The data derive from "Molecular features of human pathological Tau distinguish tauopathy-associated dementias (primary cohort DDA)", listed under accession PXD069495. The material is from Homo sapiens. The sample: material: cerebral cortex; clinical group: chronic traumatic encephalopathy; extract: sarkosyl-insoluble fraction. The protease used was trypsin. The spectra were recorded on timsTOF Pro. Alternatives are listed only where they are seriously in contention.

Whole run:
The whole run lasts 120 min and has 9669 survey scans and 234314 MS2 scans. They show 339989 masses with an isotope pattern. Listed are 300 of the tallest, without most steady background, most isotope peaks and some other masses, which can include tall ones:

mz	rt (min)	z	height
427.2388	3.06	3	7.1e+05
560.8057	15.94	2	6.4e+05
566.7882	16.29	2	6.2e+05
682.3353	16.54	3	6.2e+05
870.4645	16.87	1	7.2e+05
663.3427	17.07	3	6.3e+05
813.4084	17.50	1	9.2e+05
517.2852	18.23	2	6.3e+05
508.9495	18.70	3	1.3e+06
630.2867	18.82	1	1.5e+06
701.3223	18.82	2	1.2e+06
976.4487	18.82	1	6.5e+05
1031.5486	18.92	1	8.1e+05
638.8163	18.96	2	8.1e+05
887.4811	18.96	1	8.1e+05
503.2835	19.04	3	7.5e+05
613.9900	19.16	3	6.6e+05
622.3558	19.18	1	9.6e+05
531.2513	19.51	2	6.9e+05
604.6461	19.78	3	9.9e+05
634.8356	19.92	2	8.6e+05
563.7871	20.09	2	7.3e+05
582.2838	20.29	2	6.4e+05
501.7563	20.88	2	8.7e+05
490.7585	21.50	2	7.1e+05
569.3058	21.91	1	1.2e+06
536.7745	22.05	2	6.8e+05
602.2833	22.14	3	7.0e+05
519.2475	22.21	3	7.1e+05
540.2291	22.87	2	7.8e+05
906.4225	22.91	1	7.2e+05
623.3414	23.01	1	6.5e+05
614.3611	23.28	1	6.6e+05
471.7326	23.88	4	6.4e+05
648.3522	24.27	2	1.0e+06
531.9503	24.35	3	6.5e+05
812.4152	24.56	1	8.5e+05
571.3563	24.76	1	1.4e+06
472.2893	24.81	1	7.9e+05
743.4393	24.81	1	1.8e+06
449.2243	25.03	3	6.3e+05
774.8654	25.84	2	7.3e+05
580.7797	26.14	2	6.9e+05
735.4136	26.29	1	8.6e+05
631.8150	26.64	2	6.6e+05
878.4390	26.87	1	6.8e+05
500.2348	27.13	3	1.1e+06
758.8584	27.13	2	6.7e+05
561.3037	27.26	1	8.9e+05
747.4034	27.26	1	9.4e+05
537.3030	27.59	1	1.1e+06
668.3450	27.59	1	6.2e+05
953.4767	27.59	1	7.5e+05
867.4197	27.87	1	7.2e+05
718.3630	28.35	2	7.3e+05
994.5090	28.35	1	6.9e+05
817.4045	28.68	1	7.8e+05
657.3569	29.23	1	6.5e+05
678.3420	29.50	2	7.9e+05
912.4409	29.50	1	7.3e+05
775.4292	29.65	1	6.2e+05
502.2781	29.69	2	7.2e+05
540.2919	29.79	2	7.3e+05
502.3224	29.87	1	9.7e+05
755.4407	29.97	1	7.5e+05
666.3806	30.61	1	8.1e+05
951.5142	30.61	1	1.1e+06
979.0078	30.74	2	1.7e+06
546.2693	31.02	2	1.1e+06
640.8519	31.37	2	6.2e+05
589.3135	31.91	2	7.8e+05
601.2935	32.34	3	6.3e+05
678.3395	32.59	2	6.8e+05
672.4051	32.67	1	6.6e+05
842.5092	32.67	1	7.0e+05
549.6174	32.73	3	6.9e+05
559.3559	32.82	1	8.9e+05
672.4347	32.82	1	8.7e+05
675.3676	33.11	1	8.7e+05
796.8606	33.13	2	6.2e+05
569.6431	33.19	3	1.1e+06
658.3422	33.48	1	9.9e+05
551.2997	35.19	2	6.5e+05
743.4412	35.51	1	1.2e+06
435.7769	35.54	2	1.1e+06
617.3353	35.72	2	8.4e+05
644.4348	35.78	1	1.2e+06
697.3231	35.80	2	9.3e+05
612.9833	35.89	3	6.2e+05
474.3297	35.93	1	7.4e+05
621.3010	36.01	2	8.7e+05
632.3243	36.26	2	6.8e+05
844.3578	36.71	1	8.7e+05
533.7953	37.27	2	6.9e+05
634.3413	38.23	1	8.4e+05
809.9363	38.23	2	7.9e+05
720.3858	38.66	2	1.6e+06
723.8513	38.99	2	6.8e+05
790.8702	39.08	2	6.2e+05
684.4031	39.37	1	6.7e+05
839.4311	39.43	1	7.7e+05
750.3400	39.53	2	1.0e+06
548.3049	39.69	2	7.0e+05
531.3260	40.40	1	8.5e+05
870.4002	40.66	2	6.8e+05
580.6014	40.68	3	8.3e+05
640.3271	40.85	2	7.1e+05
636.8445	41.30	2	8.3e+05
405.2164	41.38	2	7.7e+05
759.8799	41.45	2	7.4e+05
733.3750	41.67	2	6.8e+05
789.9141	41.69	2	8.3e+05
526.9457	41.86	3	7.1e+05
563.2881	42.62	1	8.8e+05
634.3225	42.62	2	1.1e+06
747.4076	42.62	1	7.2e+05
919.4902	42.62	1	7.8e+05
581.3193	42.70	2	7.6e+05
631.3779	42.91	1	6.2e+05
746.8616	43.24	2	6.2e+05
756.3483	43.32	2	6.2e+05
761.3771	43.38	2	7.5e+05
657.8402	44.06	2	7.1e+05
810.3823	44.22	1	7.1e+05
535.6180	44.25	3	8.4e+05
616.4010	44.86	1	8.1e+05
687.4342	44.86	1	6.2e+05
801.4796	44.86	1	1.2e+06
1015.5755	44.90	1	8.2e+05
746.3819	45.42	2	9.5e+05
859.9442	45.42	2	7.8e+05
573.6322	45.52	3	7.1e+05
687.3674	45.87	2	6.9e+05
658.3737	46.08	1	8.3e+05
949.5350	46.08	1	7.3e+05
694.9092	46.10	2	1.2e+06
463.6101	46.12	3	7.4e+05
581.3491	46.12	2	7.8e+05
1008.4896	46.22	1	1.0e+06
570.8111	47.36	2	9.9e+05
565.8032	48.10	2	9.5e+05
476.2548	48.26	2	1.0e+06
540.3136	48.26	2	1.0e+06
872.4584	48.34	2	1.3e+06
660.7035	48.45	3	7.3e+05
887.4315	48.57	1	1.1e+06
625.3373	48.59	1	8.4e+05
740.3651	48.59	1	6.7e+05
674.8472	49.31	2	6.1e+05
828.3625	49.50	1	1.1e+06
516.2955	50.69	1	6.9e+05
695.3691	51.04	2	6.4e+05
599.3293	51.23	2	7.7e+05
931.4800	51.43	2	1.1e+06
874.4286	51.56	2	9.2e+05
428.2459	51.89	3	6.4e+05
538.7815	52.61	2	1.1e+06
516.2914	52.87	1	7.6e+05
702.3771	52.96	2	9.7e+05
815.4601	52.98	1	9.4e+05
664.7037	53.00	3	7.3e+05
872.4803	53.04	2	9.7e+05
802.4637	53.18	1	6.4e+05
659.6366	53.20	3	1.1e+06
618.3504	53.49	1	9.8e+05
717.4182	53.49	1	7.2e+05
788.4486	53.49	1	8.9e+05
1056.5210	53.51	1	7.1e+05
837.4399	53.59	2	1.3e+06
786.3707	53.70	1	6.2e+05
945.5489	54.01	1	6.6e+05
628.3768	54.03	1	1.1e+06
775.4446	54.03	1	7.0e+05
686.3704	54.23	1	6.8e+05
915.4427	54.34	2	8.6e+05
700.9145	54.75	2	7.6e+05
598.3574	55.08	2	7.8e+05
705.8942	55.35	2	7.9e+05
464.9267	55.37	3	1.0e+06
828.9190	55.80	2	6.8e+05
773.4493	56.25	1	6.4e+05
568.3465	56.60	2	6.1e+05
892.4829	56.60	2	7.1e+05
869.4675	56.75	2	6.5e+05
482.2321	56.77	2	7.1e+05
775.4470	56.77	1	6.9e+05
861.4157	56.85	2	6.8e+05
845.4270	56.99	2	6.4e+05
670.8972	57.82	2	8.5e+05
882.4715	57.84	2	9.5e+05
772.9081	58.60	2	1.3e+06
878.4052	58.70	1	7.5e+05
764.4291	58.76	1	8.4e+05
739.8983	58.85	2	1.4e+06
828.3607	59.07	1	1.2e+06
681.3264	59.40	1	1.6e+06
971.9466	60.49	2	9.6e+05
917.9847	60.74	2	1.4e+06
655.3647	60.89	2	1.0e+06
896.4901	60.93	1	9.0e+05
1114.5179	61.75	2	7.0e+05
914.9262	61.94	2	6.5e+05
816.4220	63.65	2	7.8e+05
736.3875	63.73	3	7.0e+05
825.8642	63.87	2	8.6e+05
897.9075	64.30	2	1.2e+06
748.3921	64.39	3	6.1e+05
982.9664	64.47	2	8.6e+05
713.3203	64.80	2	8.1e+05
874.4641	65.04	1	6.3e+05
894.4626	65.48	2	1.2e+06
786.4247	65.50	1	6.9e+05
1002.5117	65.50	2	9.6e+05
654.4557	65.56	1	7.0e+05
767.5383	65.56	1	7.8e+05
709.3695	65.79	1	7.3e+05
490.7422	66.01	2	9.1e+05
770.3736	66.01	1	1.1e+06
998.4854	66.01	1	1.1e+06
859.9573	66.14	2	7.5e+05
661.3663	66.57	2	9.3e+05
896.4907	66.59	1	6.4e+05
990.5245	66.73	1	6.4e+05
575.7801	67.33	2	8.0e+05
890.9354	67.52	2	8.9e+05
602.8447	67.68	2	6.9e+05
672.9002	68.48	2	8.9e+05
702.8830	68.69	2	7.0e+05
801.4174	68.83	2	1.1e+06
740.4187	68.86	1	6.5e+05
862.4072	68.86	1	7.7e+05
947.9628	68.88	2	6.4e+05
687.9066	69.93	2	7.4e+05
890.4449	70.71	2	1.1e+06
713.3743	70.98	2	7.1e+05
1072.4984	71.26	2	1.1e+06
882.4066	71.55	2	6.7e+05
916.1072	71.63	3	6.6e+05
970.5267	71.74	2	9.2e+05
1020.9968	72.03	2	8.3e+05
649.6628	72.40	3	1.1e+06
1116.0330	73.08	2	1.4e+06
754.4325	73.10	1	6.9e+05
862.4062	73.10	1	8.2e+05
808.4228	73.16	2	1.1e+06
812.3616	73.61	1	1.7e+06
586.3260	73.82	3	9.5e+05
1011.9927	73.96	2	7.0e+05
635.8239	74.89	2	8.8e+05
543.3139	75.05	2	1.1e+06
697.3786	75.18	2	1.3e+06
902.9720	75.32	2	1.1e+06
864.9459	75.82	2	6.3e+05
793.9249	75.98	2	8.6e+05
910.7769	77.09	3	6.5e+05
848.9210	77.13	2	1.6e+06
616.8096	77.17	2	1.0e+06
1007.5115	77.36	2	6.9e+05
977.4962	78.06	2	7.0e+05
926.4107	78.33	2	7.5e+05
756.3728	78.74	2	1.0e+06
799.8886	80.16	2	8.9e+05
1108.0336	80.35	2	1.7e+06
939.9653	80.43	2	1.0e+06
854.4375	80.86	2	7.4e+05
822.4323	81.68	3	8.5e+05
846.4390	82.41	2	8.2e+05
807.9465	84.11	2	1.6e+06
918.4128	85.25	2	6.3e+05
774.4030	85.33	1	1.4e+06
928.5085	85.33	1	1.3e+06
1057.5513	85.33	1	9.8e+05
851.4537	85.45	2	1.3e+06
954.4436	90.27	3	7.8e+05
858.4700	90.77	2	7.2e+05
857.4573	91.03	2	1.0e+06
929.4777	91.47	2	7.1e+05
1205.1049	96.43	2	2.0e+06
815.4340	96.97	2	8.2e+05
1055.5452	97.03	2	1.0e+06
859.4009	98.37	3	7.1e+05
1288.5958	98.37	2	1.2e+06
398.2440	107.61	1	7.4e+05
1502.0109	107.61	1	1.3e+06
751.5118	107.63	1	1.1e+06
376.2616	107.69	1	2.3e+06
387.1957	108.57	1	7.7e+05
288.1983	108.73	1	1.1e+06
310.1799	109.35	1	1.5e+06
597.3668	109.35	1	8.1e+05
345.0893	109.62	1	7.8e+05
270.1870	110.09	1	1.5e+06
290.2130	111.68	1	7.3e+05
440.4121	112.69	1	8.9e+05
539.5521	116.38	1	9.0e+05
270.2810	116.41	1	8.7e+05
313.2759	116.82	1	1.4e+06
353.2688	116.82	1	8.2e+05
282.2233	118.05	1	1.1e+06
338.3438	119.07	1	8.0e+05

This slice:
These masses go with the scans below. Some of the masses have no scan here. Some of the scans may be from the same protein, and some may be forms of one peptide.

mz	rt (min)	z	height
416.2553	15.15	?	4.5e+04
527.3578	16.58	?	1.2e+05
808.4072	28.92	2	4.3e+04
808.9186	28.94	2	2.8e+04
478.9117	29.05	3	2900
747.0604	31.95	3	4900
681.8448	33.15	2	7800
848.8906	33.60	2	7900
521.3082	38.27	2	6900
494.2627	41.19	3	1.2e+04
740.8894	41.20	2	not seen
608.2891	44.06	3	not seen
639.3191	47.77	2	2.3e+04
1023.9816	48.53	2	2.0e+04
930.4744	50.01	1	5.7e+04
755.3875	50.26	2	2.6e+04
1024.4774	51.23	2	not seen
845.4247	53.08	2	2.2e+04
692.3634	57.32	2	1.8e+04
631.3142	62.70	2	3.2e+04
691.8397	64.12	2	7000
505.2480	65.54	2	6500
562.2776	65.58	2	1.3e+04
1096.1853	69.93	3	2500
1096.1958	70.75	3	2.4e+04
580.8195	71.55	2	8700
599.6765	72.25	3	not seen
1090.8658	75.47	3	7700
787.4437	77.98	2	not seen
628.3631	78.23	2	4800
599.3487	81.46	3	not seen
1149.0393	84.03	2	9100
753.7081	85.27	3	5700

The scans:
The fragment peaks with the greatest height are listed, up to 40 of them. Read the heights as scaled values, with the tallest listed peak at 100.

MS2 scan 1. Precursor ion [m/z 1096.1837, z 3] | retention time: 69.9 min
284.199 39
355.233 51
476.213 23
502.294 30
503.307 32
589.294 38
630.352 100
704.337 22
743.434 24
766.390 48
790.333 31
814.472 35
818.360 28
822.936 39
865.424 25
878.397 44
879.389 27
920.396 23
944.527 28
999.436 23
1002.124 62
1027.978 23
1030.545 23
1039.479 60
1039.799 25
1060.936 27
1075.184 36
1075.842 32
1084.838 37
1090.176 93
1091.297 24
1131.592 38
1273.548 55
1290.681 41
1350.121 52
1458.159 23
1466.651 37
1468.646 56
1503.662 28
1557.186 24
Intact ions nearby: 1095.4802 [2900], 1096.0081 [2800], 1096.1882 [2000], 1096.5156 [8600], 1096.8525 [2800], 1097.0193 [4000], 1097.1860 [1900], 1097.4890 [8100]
Annotation: y4 502.294; y5 630.352; y6 743.434; y7 814.472; y9 1030.545; y10 1131.592; y15^2 766.390; y16^2 822.936; y27^2 1466.651; y29^3 1039.479; b3 284.199; b4 355.233; b6 589.294; b7 704.337; b8 818.360; b16^2 878.397; b19^2 999.436; y27-NH3^2 1458.159; parent-H2O^3 1090.176
Leading candidate: AVLASM(+15.99)DNENMHTPDIGGQGTTSEAIQDVIR
Confidence: 65%
Not ruled out: AVLASMDNENM(+15.99)HTPDIGGQGTTSEAIQDVIR (confidence 25%)
The peaks do not settle the modification site.
Source protein: Isocitrate dehydrogenase [NAD] subunit gamma, mitochondrial (IDH3G, P51553)

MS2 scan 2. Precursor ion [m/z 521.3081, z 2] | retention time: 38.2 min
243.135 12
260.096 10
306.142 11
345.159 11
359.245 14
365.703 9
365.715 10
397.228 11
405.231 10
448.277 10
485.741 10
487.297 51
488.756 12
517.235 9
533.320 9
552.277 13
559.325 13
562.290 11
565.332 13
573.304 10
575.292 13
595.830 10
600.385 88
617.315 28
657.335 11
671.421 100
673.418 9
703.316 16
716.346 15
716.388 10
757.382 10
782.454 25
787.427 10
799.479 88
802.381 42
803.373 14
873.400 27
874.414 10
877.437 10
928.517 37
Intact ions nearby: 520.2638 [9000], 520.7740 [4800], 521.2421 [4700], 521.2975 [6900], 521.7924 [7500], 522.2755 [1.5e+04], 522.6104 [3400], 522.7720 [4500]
Annotation: y3 359.245; y4 487.297; y5 600.385; y6 671.421; y7 799.479; y8 928.517; b2 243.135; y7-NH3 782.454
Leading candidate: LEQALQLAR
Confidence: 99%
Source protein: Dystonin (DST, Q03001)

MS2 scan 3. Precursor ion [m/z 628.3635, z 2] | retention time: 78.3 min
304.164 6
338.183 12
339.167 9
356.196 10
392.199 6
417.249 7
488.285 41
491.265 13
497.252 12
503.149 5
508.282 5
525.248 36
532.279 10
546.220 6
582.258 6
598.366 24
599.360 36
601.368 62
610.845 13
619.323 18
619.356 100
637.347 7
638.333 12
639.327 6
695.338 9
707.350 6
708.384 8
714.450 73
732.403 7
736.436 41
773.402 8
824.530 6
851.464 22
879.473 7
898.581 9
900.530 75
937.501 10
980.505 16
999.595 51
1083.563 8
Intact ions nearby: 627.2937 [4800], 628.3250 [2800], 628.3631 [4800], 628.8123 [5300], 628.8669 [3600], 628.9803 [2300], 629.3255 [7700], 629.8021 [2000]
Annotation: y2 304.164; y3 417.249; y4 488.285; y5 601.368; y6 714.450; y7 900.530; y8 999.595; b3 356.196; b3-H2O 338.183; b3-NH3 339.167; b4-NH3 525.248; b5-H2O 637.347; b5-NH3 638.333; parent-H2O^2 619.356
Leading candidate: QQVWLLALER
Confidence: 99%
Source protein: Dystonin (DST, Q03001) (or a close relative)

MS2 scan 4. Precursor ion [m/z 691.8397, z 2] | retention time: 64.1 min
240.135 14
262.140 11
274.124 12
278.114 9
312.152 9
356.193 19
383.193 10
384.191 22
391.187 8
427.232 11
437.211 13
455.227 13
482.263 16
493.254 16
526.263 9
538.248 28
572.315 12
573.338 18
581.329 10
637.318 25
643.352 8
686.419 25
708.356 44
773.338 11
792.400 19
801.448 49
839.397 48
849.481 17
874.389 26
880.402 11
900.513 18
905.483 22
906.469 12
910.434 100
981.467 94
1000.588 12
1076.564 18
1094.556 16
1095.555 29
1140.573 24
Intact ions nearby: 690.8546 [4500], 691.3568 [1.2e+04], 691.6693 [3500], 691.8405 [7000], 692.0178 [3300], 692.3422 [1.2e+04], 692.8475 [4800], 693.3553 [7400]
Annotation: y3 437.211; y8 906.469
Leading candidate: LEM(+15.99)SAVADIFDR
Confidence: 60%
Source protein: Dystonin (DST, Q03001), if the peptide is right

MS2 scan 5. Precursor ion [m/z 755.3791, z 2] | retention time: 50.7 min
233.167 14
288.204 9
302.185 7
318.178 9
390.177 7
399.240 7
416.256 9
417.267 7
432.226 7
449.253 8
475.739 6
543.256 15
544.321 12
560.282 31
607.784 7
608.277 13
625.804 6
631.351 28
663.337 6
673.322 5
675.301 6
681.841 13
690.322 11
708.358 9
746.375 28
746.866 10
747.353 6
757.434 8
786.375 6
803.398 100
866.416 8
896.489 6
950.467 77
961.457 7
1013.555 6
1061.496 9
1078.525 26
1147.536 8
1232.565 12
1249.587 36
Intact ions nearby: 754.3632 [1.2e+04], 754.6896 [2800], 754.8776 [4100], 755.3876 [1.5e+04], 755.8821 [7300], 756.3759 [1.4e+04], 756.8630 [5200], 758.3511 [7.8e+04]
Annotation: y2 288.204; y3 416.256; y4 544.321; y5 631.351; y6 746.375; y7 803.398; y8 950.467; y8^2 475.739; y9 1078.525; y11 1249.587; y12^2 681.841; b3 318.178; b4 432.226; b5 560.282; y3-NH3 399.240; y7-NH3 786.375; y9-NH3 1061.496; y11-NH3 1232.565; y12-NH3^2 673.322; b5-NH3 543.256; b6-NH3 690.322; b7-NH3 747.353; a2 233.167; parent-NH3^2 746.866; internal-NQF 390.177
Leading candidate: FLGNQFGDSQQLR
Confidence: 99%
Source protein: Dystonin (DST, Q03001)

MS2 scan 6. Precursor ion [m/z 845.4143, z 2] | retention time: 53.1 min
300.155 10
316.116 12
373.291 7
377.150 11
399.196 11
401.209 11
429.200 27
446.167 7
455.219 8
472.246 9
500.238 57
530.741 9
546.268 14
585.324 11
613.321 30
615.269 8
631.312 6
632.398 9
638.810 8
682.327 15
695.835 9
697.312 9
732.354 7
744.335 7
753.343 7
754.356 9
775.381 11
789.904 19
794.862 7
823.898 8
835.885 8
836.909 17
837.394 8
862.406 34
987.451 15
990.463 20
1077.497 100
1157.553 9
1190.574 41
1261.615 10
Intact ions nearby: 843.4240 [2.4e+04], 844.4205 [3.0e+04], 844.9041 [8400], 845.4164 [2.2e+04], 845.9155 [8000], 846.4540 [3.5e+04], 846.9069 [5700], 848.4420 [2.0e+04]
Annotation: y3 399.196; y4 546.268; y6 775.381; y7 862.406; y8 990.463; y9 1077.497; y10 1190.574; y11 1261.615; y11^2 631.312; y12^2 695.835; y13^2 753.343; b3 300.155; b4 429.200; b5 500.238; b6 613.321; y9-NH3^2 530.741; y13-H2O^2 744.335; a6 585.324; internal-DEA 316.116
Leading candidate: ALDEAISQSTQFHDK
Confidence: 99%
Source protein: Dystonin (DST, Q03001)

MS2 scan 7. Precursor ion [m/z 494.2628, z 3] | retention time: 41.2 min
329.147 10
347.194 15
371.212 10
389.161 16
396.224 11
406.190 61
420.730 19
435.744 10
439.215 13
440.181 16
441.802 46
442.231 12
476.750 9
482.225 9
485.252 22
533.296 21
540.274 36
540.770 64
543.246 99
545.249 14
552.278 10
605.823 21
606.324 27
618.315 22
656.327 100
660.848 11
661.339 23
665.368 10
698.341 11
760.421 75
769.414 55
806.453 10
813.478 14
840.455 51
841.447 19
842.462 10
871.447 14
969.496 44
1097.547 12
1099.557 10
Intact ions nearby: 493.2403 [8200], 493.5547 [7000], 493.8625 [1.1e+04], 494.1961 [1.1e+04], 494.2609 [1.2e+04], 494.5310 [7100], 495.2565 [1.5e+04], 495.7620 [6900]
Annotation: y3 406.190; y4 543.246; y5 656.327; y6 769.414; y7 840.455; y7^2 420.730; y8 969.496; y8^2 485.252; y9 1097.547; y10^2 605.823; y3-NH3 389.161; y9-H2O^2 540.274; y9-NH3^2 540.770; y11-H2O^2 660.848; y11-NH3^2 661.339; internal-QEA 329.147; internal-LQEA 442.231; y10^2+i 606.324
Leading candidate: AAQLQEALLHC(+71.04)GR
Confidence: 99%
Source protein: Dystonin (DST, Q03001)

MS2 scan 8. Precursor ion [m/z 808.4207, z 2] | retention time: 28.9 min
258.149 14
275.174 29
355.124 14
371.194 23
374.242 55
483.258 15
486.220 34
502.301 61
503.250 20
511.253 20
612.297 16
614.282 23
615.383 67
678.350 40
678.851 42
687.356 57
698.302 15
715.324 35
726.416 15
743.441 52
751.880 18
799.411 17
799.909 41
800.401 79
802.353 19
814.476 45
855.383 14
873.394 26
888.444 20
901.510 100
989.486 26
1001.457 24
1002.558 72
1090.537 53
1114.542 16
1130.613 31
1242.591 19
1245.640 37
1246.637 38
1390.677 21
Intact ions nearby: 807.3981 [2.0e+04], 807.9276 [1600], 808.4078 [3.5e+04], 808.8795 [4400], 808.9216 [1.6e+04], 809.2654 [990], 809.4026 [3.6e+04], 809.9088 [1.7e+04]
Annotation: y2 275.174; y3 374.242; y4 502.301; y5 615.383; y6 743.441; y7 814.476; y8 901.510; y9 1002.558; y10 1130.613; y11 1245.640; y12^2 687.356; y13^2 751.880; b3 371.194; b4 486.220; b5 614.282; b6 715.324; b7 802.353; b8 873.394; b9 1001.457; b10 1114.542; b11 1242.591; y2-NH3 258.149; y6-NH3 726.416; y12-H2O^2 678.350; y12-NH3^2 678.851; b6-NH3 698.302; b8-H2O 855.383; parent-H2O^2 799.411; parent-NH3^2 799.909
Leading candidate: LEQDQTSAQLQVQK
Confidence: 99%
Source protein: Dystonin (DST, Q03001)
Looks chimeric with: QVGSGVTTDQVQAEAK (2+, m/z 809.41): y8 888.444; y9 989.486; y10 1090.537; y12 1246.637; y14 1390.677

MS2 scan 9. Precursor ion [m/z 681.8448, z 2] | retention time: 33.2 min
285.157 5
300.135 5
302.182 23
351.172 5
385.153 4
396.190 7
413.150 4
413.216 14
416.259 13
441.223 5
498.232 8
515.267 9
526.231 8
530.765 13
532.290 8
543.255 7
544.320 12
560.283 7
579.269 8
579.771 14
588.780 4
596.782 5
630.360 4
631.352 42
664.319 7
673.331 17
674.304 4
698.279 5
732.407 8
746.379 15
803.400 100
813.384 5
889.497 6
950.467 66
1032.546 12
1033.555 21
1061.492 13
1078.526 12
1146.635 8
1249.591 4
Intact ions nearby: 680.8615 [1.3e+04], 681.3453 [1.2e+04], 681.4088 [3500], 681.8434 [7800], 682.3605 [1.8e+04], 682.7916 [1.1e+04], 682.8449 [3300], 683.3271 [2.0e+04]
Relative to scan 5, this peptide measures about 147.07 Da lighter. The peaks in common include scan 5's y3, y4, y5, y6, y7, y8, y9 and y11. Moved by the same mass: that scan's b4 to 285.157 (b3 here), b5 to 413.216 (b4 here).
Annotation: y3 416.259; y4 544.320; y5 631.352; y6 746.379; y7 803.400; y8 950.467; y9 1078.526; y10^2 596.782; y11 1249.591; b3 285.157; b4 413.216; b5 560.283; y9-NH3 1061.492; y9-H2O^2 530.765; b4-NH3 396.190; b5-NH3 543.255; a5 532.290; parent-NH3^2 673.331
Leading candidate: LGNQFGDSQQLR
Confidence: 99%
Source protein: Dystonin (DST, Q03001)

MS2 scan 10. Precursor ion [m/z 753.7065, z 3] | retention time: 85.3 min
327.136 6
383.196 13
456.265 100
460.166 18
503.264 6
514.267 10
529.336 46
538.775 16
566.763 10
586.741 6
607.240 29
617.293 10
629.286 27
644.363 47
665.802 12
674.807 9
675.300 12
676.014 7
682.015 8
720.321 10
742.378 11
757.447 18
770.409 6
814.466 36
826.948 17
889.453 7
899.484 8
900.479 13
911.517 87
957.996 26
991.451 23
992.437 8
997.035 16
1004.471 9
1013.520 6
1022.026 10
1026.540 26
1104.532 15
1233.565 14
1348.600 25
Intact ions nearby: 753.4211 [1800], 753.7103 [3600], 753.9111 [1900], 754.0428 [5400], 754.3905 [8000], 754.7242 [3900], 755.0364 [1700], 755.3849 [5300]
Annotation: y5 529.336; y6 644.363; y7 757.447; y8 814.466; y9 911.517; y9^2 456.265; y10 1026.540; y14^2 770.409; y15^2 826.948; y16^2 900.479; y17^2 957.996; y18^2 1022.026; b4 460.166; b5 607.240; b6 720.321; b8 991.451; b9 1104.532; b10 1233.565; b10^2 617.293; b11 1348.600; b11^2 674.807; y18-NH3^2 1013.520; b11-H2O^2 665.802; internal-DPGI 383.196; internal-RDLE 514.267
Leading candidate: DTQDFIRDLEDPGIDPSVVK
Confidence: 99%
Source protein: Dystonin (DST, Q03001)

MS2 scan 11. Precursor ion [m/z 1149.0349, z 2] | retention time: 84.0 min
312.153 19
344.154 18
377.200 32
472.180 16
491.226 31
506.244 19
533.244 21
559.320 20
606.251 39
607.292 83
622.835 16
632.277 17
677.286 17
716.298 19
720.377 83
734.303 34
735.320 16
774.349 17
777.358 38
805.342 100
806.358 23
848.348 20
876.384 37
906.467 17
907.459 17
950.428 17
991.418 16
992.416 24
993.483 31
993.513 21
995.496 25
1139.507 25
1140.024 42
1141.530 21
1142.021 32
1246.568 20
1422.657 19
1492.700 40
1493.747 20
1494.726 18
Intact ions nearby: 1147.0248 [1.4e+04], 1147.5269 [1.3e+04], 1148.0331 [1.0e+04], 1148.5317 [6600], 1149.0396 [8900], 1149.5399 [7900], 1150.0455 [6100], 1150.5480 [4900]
Annotation: y3 377.200; y4 506.244; y5 607.292; y6 720.377; y7 906.467; y8 993.483; y13 1492.700; b3 344.154; b4 491.226; b5 606.251; b6 734.303; b7 805.342; b8 876.384; b9 991.418; b6-H2O 716.298; parent-H2O^2 1140.024
Leading candidate: SQQFDQAADAELSWITETEK
Confidence: 99%
Source protein: Dystonin (DST, Q03001)

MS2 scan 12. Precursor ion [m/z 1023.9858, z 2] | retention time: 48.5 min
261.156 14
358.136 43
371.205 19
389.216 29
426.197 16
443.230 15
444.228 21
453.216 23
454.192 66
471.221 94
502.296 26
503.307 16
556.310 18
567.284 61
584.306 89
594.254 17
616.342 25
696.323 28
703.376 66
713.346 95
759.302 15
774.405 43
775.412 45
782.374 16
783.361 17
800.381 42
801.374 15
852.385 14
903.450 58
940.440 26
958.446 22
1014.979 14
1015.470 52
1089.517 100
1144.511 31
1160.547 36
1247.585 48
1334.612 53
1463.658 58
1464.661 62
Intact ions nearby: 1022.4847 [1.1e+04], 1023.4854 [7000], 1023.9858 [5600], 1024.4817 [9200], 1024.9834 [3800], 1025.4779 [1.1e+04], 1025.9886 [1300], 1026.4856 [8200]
Annotation: y2 261.156; y3 389.216; y4 502.296; y5 616.342; y6 703.376; y7 774.405; y8 903.450; y10 1089.517; y11 1160.547; y12 1247.585; y13 1334.612; y14 1463.658; b4 358.136; b5 471.221; b6 584.306; b7 713.346; b8 800.381; b10 958.446; b11 1015.470; b12 1144.511; y3-H2O 371.205; b5-NH3 454.192; b6-NH3 567.284; b7-NH3 696.323; b8-H2O 782.374; b8-NH3 783.361; b10-H2O 940.440; a6 556.310; parent-H2O^2 1014.979; y14+i 1464.661
Leading candidate: AGNDLIESSAGEEASNLQNK
Confidence: 99%
Source protein: Dystonin (DST, Q03001)

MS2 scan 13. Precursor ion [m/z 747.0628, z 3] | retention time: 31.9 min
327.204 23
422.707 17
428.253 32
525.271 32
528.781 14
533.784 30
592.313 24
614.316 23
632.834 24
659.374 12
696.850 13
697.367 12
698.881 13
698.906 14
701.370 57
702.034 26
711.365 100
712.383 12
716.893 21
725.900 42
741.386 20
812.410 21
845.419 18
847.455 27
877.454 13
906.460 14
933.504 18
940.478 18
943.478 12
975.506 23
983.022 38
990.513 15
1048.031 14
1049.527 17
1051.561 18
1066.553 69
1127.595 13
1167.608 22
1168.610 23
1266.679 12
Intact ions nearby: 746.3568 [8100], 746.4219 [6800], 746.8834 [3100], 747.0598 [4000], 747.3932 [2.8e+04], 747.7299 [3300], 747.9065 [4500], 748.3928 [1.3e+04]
Annotation: y6 659.374; y8 847.455; y9 975.506; y11^2 592.313; y17^2 933.504; y18^2 983.022; y19^2 1051.561; y19^3 701.370; b7^2 422.707; b8 943.478; b9^2 528.781; b10 1127.595; b11^2 632.834; b12^2 696.850; b17^2 940.478; b6-H2O 711.365; parent-NH3^3 741.386
Leading candidate: HHVLQNDVLAHQSTVEAVNK
Confidence: 99%
Source protein: Dystonin (DST, Q03001)

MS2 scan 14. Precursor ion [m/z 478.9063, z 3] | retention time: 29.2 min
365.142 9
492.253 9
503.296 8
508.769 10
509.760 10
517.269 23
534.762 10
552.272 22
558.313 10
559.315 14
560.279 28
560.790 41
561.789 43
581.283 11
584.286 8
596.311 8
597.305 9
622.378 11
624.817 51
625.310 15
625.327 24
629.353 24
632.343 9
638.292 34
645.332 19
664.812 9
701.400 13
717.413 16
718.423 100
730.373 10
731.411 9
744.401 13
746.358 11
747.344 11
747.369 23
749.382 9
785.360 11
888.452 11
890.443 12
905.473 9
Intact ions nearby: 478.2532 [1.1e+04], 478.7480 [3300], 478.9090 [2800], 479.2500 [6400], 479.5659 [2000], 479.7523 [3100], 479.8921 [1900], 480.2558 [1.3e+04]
Annotation: y6 717.413; y8 905.473; y9^2 517.269; y10^2 560.790; y11^2 596.311; y12^2 624.817; y4-NH3 558.313; y5-NH3 629.353; y8-NH3 888.452; y10-NH3^2 552.272
Leading candidate: ADGASQGMAAFRPR
Confidence: 90%
Source protein: Dystonin (DST, Q03001)

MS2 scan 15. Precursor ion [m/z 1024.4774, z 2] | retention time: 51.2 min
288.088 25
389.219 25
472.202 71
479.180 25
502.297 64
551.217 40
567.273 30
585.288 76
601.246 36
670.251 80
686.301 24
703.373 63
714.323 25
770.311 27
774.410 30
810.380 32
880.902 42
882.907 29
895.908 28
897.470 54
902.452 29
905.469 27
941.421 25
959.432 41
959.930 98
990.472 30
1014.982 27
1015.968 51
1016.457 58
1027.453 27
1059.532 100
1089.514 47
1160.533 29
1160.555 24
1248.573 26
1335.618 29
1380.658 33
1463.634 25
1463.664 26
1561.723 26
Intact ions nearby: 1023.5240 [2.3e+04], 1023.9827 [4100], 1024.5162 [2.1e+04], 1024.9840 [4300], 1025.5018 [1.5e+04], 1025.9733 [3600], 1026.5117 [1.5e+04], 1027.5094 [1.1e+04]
Relative to scan 12, this peptide measures about 0.98 Da heavier. The peaks in common include scan 12's y3, y4, y6, y7, y10, y11 and y14. Moved by the same mass: that scan's b5 to 472.202, b6 to 585.288, b7 to 714.323, b10 to 959.432, b11 to 1016.457.
Annotation: y3 389.219; y4 502.297; y6 703.373; y7 774.410; y10 1089.514; y11 1160.555; y14 1463.664; b5 472.202; b6 585.288; b7 714.323; b10 959.432; b11 1016.457; b6-H2O 567.273; b10-H2O 941.421; parent-NH3^2 1015.968
Leading candidate: AGN(+0.98)DLIESSAGEEASNLQNK
Confidence: 90%
Source protein: Dystonin (DST, Q03001)

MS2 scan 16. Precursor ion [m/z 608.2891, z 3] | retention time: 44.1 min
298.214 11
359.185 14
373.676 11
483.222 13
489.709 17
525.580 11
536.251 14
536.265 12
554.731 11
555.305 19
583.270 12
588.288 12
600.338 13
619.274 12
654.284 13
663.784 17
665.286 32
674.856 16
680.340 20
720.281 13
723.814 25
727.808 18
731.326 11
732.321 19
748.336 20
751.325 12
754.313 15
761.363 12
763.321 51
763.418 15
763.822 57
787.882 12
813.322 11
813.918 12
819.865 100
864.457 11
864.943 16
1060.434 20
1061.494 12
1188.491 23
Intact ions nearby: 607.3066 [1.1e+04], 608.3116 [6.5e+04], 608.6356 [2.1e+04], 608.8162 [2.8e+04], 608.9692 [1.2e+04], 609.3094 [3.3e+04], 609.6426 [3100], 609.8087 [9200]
Annotation: y4 536.251; y5 665.286; y8 1060.434; y9 1188.491; y11^2 727.808; y12^2 763.321; y13^2 819.865; b3 298.214; b7 763.418; b8 864.457; y10-H2O^2 654.284; y12-CH4SO^2 731.326; y12-H2O^2 754.313; y12^2+i 763.822
Leading candidate: ALIAEHQTFM(+15.99)EEMTR
Confidence: 99%
Source protein: Dystonin (DST, Q03001) (or a close relative)

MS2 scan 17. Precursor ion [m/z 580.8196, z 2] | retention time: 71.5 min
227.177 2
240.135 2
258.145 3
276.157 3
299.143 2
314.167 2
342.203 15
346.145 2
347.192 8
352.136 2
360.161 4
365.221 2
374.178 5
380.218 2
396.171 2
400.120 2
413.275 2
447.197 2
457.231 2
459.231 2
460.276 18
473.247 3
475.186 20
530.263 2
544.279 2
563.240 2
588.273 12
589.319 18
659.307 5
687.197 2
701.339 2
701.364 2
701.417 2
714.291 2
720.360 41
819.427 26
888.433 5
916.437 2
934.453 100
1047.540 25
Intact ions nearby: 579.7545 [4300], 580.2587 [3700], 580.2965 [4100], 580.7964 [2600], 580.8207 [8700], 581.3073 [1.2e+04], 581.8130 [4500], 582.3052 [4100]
Annotation: y2 276.157; y3 347.192; y4 460.276; y5 589.319; y6 720.360; y7 819.427; y8 934.453; y9 1047.540; b2 227.177; b3 342.203; b6 701.364; y2-H2O 258.145; y8-H2O 916.437; internal-DVM 346.145; internal-VME 360.161; internal-MEL 374.178; internal-LDVM 459.231; internal-DVME 475.186
Leading candidate: LLDVMELAEK
Confidence: 99%
Source protein: Dystonin (DST, Q03001)

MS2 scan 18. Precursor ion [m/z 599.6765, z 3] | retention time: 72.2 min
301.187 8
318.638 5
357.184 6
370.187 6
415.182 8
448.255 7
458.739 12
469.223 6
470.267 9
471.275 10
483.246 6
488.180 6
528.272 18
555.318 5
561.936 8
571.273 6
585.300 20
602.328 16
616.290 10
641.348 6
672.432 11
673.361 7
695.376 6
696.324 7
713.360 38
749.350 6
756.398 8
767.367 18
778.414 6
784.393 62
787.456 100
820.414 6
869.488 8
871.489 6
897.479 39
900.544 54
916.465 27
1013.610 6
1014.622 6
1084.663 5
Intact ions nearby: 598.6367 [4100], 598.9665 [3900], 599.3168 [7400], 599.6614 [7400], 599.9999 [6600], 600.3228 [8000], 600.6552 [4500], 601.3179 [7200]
Annotation: y6 672.432; y7 787.456; y8 900.544; y9 1013.610; y10 1084.663; b4 470.267; b5 585.300; b6 713.360; b6^2 357.184; b7 784.393; b8 897.479; b6-NH3 696.324; b7-NH3 767.367; a7 756.398; a8 869.488; internal-N(+0.98)GLE 415.182; y9+i 1014.622
Leading candidate: KQNVDQALLN(+0.98)GLELLK
Confidence: 90%
Source protein: Dystonin (DST, Q03001)

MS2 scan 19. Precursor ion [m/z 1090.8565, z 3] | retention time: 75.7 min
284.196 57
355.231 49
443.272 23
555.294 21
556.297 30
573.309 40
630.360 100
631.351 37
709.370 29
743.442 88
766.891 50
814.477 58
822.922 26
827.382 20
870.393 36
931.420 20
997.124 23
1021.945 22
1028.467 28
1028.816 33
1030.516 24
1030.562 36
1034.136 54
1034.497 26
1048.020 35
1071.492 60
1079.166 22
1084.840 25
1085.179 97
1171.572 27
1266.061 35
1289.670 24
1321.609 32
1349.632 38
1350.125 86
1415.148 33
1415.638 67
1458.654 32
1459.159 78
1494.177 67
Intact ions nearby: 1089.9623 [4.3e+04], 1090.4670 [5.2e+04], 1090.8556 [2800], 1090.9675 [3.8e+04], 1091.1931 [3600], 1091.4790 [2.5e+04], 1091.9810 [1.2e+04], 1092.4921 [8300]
Annotation: y5 630.360; y6 743.442; y7 814.477; y9 1030.562; y12 1289.670; y13^2 709.370; y16^2 822.922; y20^2 1048.020; y25^2 1349.632; y26^2 1415.148; y27^2 1458.654; y28^2 1494.177; b3 284.196; b4 355.231; b6 573.309; b9 931.420; b16^2 870.393; b6-H2O 555.294; parent-H2O^3 1084.840; parent-NH3^3 1085.179; y25^2+i 1350.125; y26^2+i 1415.638; y27^2+i 1459.159
Leading candidate: AVLASMDNENMHTPDIGGQGTTSEAIQDVIR
Confidence: 90%
Source protein: Isocitrate dehydrogenase [NAD] subunit gamma, mitochondrial (IDH3G, P51553)

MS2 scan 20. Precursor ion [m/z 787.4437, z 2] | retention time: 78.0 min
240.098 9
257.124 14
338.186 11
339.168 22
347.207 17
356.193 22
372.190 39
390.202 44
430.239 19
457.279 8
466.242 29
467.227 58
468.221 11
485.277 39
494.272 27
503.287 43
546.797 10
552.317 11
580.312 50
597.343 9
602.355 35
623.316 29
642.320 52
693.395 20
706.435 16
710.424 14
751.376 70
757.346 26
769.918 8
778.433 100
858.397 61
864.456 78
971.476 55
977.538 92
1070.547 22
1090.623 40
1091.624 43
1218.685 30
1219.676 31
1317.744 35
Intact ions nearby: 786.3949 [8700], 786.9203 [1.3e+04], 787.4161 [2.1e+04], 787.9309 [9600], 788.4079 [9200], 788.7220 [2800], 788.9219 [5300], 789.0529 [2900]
Annotation: y3 347.207; y4 494.272; y5 623.316; y6 751.376; y7 864.456; y8 977.538; y9 1090.623; y10 1218.685; y11 1317.744; b2 257.124; b3 356.193; b5 597.343; b6 710.424; b2-NH3 240.098; b3-H2O 338.186; b3-NH3 339.168; b4-H2O 466.242; b4-NH3 467.227; b5-NH3 580.312; b6-NH3 693.395; parent-H2O^2 778.433; y9+i 1091.624
Leading candidate: QQVQILLQEFATR
Confidence: 99%
Source protein: Dystonin (DST, Q03001)

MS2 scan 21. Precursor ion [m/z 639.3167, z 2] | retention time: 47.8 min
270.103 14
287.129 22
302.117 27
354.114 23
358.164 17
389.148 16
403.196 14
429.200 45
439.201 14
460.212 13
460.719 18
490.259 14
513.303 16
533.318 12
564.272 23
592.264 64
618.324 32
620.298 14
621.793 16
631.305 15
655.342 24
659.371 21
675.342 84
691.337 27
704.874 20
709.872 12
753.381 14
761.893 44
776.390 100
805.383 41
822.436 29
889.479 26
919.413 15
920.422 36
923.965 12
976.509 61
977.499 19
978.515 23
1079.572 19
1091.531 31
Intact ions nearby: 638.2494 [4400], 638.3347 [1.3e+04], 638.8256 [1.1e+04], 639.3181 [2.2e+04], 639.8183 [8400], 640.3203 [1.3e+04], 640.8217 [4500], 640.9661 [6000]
Annotation: y4 490.259; y5 618.324; y6 675.342; y7 776.390; y8 889.479; y9 976.509; y10 1091.531; b2 302.117; b3 389.148
Leading candidate: WDSLTGQLSDR
Confidence: 99%
Source protein: Dystonin (DST, Q03001)

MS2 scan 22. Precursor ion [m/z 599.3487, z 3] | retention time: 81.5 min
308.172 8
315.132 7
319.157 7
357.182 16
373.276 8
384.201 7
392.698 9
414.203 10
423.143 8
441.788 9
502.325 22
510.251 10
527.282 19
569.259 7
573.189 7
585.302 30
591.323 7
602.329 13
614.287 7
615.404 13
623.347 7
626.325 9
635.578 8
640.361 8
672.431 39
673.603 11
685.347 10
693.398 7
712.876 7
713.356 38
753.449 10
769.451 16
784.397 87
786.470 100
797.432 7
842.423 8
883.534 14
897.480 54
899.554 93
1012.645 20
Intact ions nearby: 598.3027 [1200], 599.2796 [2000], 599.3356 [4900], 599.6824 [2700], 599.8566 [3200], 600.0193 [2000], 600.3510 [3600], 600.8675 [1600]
Against scan 18, the neutral mass is about 0.98 Da lighter. Shared peaks include that scan's b5, b6, b6^2, b7, b8 and y6. Moved by the same mass: scan 18's y7 to 786.470, y8 to 899.554, y9 to 1012.645.
Annotation: y3 373.276; y4 502.325; y5 615.404; y6 672.431; y7 786.470; y8 899.554; y9 1012.645; b5 585.302; b6 713.356; b6^2 357.182; b7 784.397; b7^2 392.698; b8 897.480; b11^2 591.323; y7-NH3 769.451; internal-DQA 315.132
Leading candidate: KQNVDQALLNGLELLK
Confidence: 99%
Source protein: Dystonin (DST, Q03001)

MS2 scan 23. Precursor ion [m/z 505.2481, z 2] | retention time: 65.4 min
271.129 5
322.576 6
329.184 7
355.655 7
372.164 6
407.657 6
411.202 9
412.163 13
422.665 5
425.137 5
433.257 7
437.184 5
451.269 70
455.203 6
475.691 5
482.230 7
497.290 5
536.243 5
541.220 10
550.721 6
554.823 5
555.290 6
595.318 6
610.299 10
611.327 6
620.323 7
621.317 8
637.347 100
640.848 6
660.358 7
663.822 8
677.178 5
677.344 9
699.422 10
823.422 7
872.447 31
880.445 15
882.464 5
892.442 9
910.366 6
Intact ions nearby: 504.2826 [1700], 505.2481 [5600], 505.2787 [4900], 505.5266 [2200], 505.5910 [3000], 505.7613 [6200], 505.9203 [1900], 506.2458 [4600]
Annotation: y3 451.269; y4 637.347; y5 823.422; y6 880.445; y3-H2O 433.257; y4-NH3 620.323; b4-H2O 541.220
Leading candidate: EGWWYIR
Confidence: 99%
Source protein: SH3 and PX domain-containing protein 2A (SH3PXD2A, Q5TCZ1)

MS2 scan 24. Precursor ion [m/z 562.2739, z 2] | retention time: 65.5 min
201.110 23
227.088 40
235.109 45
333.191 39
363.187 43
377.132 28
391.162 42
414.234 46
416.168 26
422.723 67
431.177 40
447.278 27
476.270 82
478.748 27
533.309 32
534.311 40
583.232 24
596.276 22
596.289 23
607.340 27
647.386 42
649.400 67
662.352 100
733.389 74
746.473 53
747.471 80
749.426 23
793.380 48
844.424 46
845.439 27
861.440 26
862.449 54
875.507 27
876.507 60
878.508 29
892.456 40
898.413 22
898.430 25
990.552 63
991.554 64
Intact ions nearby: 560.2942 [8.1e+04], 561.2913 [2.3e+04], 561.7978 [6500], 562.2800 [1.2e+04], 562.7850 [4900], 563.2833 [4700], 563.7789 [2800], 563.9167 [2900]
Annotation: y3 363.187; y4 476.270; y5 662.352; y6 733.389; y7 861.440; b3 391.162; y7-NH3 844.424; a2 235.109
Leading candidate: DFQAWLDTK
Confidence: 99%
Source protein: Dystonin (DST, Q03001)

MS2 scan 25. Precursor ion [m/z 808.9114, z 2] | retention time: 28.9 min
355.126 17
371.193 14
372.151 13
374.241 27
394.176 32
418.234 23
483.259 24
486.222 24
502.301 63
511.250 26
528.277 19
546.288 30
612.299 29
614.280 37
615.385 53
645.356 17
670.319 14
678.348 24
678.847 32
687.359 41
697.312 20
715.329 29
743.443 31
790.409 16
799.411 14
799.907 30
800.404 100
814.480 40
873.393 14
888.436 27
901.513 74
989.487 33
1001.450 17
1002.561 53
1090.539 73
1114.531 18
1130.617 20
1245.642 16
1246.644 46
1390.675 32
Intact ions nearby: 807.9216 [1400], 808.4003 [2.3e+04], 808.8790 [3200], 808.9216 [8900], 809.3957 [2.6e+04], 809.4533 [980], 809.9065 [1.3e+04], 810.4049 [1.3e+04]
Annotation: y3 374.241; y4 502.301; y5 615.385; y6 743.443; y7 814.480; y8 901.513; y9 1002.561; y10 1130.617; y11 1245.642; y12^2 687.359; b3 371.193; b4 486.222; b5 614.280; b6 715.329; b8 873.393; b9 1001.450; b10 1114.531; y12-H2O^2 678.348; y12-NH3^2 678.847; b6-H2O 697.312; parent-H2O^2 799.411; parent-NH3^2 799.907; internal-QDQ 372.151; parent-NH3^2+i 800.404; y11+i 1246.644
Leading candidate: LEQDQTSAQLQVQK with an M+1 precursor
Confidence: 90%
Source protein: Dystonin (DST, Q03001)

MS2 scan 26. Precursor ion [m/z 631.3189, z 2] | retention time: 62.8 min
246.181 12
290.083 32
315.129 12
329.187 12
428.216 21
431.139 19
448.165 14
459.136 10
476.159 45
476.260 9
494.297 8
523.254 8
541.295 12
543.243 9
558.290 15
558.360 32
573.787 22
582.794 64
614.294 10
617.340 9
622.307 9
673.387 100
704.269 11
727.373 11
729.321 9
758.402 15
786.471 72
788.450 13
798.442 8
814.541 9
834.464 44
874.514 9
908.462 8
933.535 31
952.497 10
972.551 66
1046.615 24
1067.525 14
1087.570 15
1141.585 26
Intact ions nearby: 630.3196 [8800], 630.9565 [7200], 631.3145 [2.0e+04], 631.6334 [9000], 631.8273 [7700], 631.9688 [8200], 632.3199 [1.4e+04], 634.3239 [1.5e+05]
Annotation: y2 246.181; y5 558.360; y6 673.387; y7 786.471; y8 972.551; y9 1087.570; b2 290.083; b3 476.159; b5 704.269; a3 448.165; parent-H2O^2 622.307; internal-DQA 315.129; internal-IDQA 428.216
Leading candidate: C(+71.04)DWIDQAIVK
Confidence: 99%
Source protein: Dystonin (DST, Q03001)

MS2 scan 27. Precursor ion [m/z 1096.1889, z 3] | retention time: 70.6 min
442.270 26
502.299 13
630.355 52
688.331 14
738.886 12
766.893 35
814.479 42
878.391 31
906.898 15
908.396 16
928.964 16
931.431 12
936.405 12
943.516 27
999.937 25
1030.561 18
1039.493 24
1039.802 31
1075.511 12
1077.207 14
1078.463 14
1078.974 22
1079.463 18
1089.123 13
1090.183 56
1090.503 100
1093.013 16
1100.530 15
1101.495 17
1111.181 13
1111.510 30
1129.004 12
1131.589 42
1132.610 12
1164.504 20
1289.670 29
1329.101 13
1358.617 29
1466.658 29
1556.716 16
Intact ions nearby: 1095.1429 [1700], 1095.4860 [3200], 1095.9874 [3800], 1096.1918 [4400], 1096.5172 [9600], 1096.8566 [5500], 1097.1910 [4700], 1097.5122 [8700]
Against scan 19, the neutral mass is about 16.00 Da heavier. Shared peaks include scan 19's b9, y5, y7, y9 and y12. Shifted by that mass, divided by the ion's charge: that scan's b16^2 to 878.391, y27^2 to 1466.658.
Annotation: y4 502.299; y5 630.355; y7 814.479; y8 943.516; y9 1030.561; y10 1131.589; y12 1289.670; y18^2 928.964; y27^2 1466.658; b5 442.270; b7 688.331; b9 931.431; b16^2 878.391; b17^2 906.898; b21^2 1078.463; b22^2 1129.004; b26^2 1329.101; b30^2 1556.716; y20-NH3^2 1039.493; parent-H2O^3 1090.183; parent-NH3^3 1090.503
Leading candidate: AVLASMDNENM(+15.99)HTPDIGGQGTTSEAIQDVIR
Confidence: 95%
Source protein: Isocitrate dehydrogenase [NAD] subunit gamma, mitochondrial (IDH3G, P51553)

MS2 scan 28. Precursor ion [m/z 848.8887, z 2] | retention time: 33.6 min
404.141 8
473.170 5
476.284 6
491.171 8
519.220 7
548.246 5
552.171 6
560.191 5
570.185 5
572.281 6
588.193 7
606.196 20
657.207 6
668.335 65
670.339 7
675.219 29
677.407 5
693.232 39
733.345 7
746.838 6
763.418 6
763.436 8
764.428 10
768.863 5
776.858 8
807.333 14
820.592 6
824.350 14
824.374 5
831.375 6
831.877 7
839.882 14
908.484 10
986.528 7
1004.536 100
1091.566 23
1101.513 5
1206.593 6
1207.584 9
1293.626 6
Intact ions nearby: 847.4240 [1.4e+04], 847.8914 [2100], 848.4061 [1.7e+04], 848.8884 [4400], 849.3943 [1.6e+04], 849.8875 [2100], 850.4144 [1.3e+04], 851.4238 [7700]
Annotation: y4 476.284; y7 763.436; y10 1004.536; y11 1091.566; y12 1206.593; y13 1293.626; y15^2 733.345; y16^2 776.858; b5 404.141; b6 491.171; b7 606.196; b8 693.232; y10-H2O 986.528; b7-H2O 588.193; b8-H2O 675.219; parent-H2O^2 839.882
Leading candidate: GSSGDSDSPGSSSLSLTR
Confidence: 90%
Source protein: SH3 and PX domain-containing protein 2A (SH3PXD2A, Q5TCZ1)

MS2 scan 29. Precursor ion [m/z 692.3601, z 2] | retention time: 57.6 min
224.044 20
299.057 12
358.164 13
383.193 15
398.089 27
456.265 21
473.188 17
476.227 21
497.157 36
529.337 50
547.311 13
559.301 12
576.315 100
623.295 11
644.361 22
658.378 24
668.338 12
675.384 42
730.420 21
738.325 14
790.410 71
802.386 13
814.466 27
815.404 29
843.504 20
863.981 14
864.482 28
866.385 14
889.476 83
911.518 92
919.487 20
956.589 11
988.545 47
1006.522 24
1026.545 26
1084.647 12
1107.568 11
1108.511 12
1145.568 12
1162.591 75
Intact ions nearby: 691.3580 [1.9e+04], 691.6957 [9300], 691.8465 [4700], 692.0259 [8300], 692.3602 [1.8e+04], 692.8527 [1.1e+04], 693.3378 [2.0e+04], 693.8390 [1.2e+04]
Against scan 10, the neutral mass is about 875.39 Da lighter. Recurring here: scan 10's y5, y6, y8, y9, y9^2 and y10. Moved by the same mass: that scan's b10 to 358.164 (b3 here).
Annotation: y5 529.337; y6 644.361; y8 814.466; y9 911.518; y9^2 456.265; y10 1026.545; b3 358.164; b4 473.188; internal-DPGI 383.193
Leading candidate: DLEDPGIDPSVVK
Confidence: 90%
Source protein: Dystonin (DST, Q03001)
Looks chimeric with: YLLEQDFPGM(+15.99)R (2+, m/z 692.83): y4 476.227; y5 623.295; y6 738.325; y7 866.385; y9 1108.511

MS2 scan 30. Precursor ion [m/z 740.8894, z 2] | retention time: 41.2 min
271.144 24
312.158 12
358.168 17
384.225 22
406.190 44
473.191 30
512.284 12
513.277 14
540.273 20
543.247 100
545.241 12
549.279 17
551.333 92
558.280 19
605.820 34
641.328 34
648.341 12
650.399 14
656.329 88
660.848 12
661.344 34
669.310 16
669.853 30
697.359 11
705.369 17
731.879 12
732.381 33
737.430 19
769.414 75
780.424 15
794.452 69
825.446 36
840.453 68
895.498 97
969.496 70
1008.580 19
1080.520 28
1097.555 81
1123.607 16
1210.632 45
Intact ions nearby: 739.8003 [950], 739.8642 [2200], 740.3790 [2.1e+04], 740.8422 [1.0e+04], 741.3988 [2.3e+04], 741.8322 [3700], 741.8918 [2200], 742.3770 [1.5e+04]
The same neutral mass as scan 7, in a different charge state and at about the same time. Recurring here: that scan's y3, y4, y5, y6, y7, y8, y9 and y10^2.
Annotation: y3 406.190; y4 543.247; y5 656.329; y6 769.414; y7 840.453; y8 969.496; y9 1097.555; y9^2 549.279; y10 1210.632; y10^2 605.820; y11^2 669.853; y12^2 705.369; b3 271.144; b4 384.225; b5 512.284; b6 641.328; b8 825.446; y9-NH3 1080.520; y9-H2O^2 540.273; y11-H2O^2 660.848; y11-NH3^2 661.344; parent-H2O^2 731.879; parent-NH3^2 732.381
Leading candidate: AAQLQEALLHC(+71.04)GR
Confidence: 99%
Source protein: Dystonin (DST, Q03001)

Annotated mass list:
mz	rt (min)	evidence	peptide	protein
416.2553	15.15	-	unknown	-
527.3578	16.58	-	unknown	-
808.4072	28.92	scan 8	LEQDQTSAQLQVQK	DST
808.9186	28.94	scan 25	LEQDQTSAQLQVQK with an M+1 precursor	DST
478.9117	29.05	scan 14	ADGASQGMAAFRPR	DST
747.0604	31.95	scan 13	HHVLQNDVLAHQSTVEAVNK	DST
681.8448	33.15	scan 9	LGNQFGDSQQLR	DST
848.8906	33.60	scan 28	GSSGDSDSPGSSSLSLTR	SH3PXD2A
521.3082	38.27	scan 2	LEQALQLAR	DST
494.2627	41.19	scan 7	AAQLQEALLHC(+71.04)GR	DST
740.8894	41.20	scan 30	AAQLQEALLHC(+71.04)GR	DST
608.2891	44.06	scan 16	ALIAEHQTFM(+15.99)EEMTR	DST (or a close relative)
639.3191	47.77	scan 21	WDSLTGQLSDR	DST
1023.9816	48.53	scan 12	AGNDLIESSAGEEASNLQNK	DST
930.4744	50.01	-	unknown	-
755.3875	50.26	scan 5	FLGNQFGDSQQLR	DST
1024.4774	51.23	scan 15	AGN(+0.98)DLIESSAGEEASNLQNK	DST
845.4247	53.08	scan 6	ALDEAISQSTQFHDK	DST
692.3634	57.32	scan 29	DLEDPGIDPSVVK	DST
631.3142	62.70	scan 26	C(+71.04)DWIDQAIVK	DST
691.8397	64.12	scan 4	LEM(+15.99)SAVADIFDR (uncertain)	DST, if the peptide is right
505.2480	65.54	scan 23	EGWWYIR	SH3PXD2A
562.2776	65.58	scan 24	DFQAWLDTK	DST
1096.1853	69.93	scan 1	AVLASM(+15.99)DNENMHTPDIGGQGTTSEAIQDVIR (site uncertain)	IDH3G
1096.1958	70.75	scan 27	AVLASMDNENM(+15.99)HTPDIGGQGTTSEAIQDVIR	IDH3G
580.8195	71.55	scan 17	LLDVMELAEK	DST
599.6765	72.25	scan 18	KQNVDQALLN(+0.98)GLELLK	DST
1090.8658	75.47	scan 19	AVLASMDNENMHTPDIGGQGTTSEAIQDVIR	IDH3G
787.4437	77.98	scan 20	QQVQILLQEFATR	DST
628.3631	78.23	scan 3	QQVWLLALER	DST (or a close relative)
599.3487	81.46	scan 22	KQNVDQALLNGLELLK	DST
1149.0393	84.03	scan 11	SQQFDQAADAELSWITETEK	DST
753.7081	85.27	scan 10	DTQDFIRDLEDPGIDPSVVK	DST

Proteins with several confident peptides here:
- Scans 2, 3, 5, 6, 7, 8, 9, 10, 11, 12, 13, 14, 15, 16, 17, 18, 20, 21, 22, 24, 25, 26, 29 and 30: 20 peptides of Dystonin (DST, Q03001). These scans cover residues 4666-4678, 4717-4737, 4857-4865, 5384-5396, 5664-5679, 5714-5722, 5830-5849, 5859-5872, 6039-6053, 6153-6162, 6176-6195, 6420-6459, 7071-7085, 7153-7162, 7308-7320 and 7391-7404 of its 7570 residues. 2 of the peptides could also come from a close relative. Scan 4 may belong here too.
- Scans 23 and 28: 2 peptides of SH3 and PX domain-containing protein 2A (SH3PXD2A, Q5TCZ1). These scans cover residues 301-307 and 637-654 of its 1133 residues.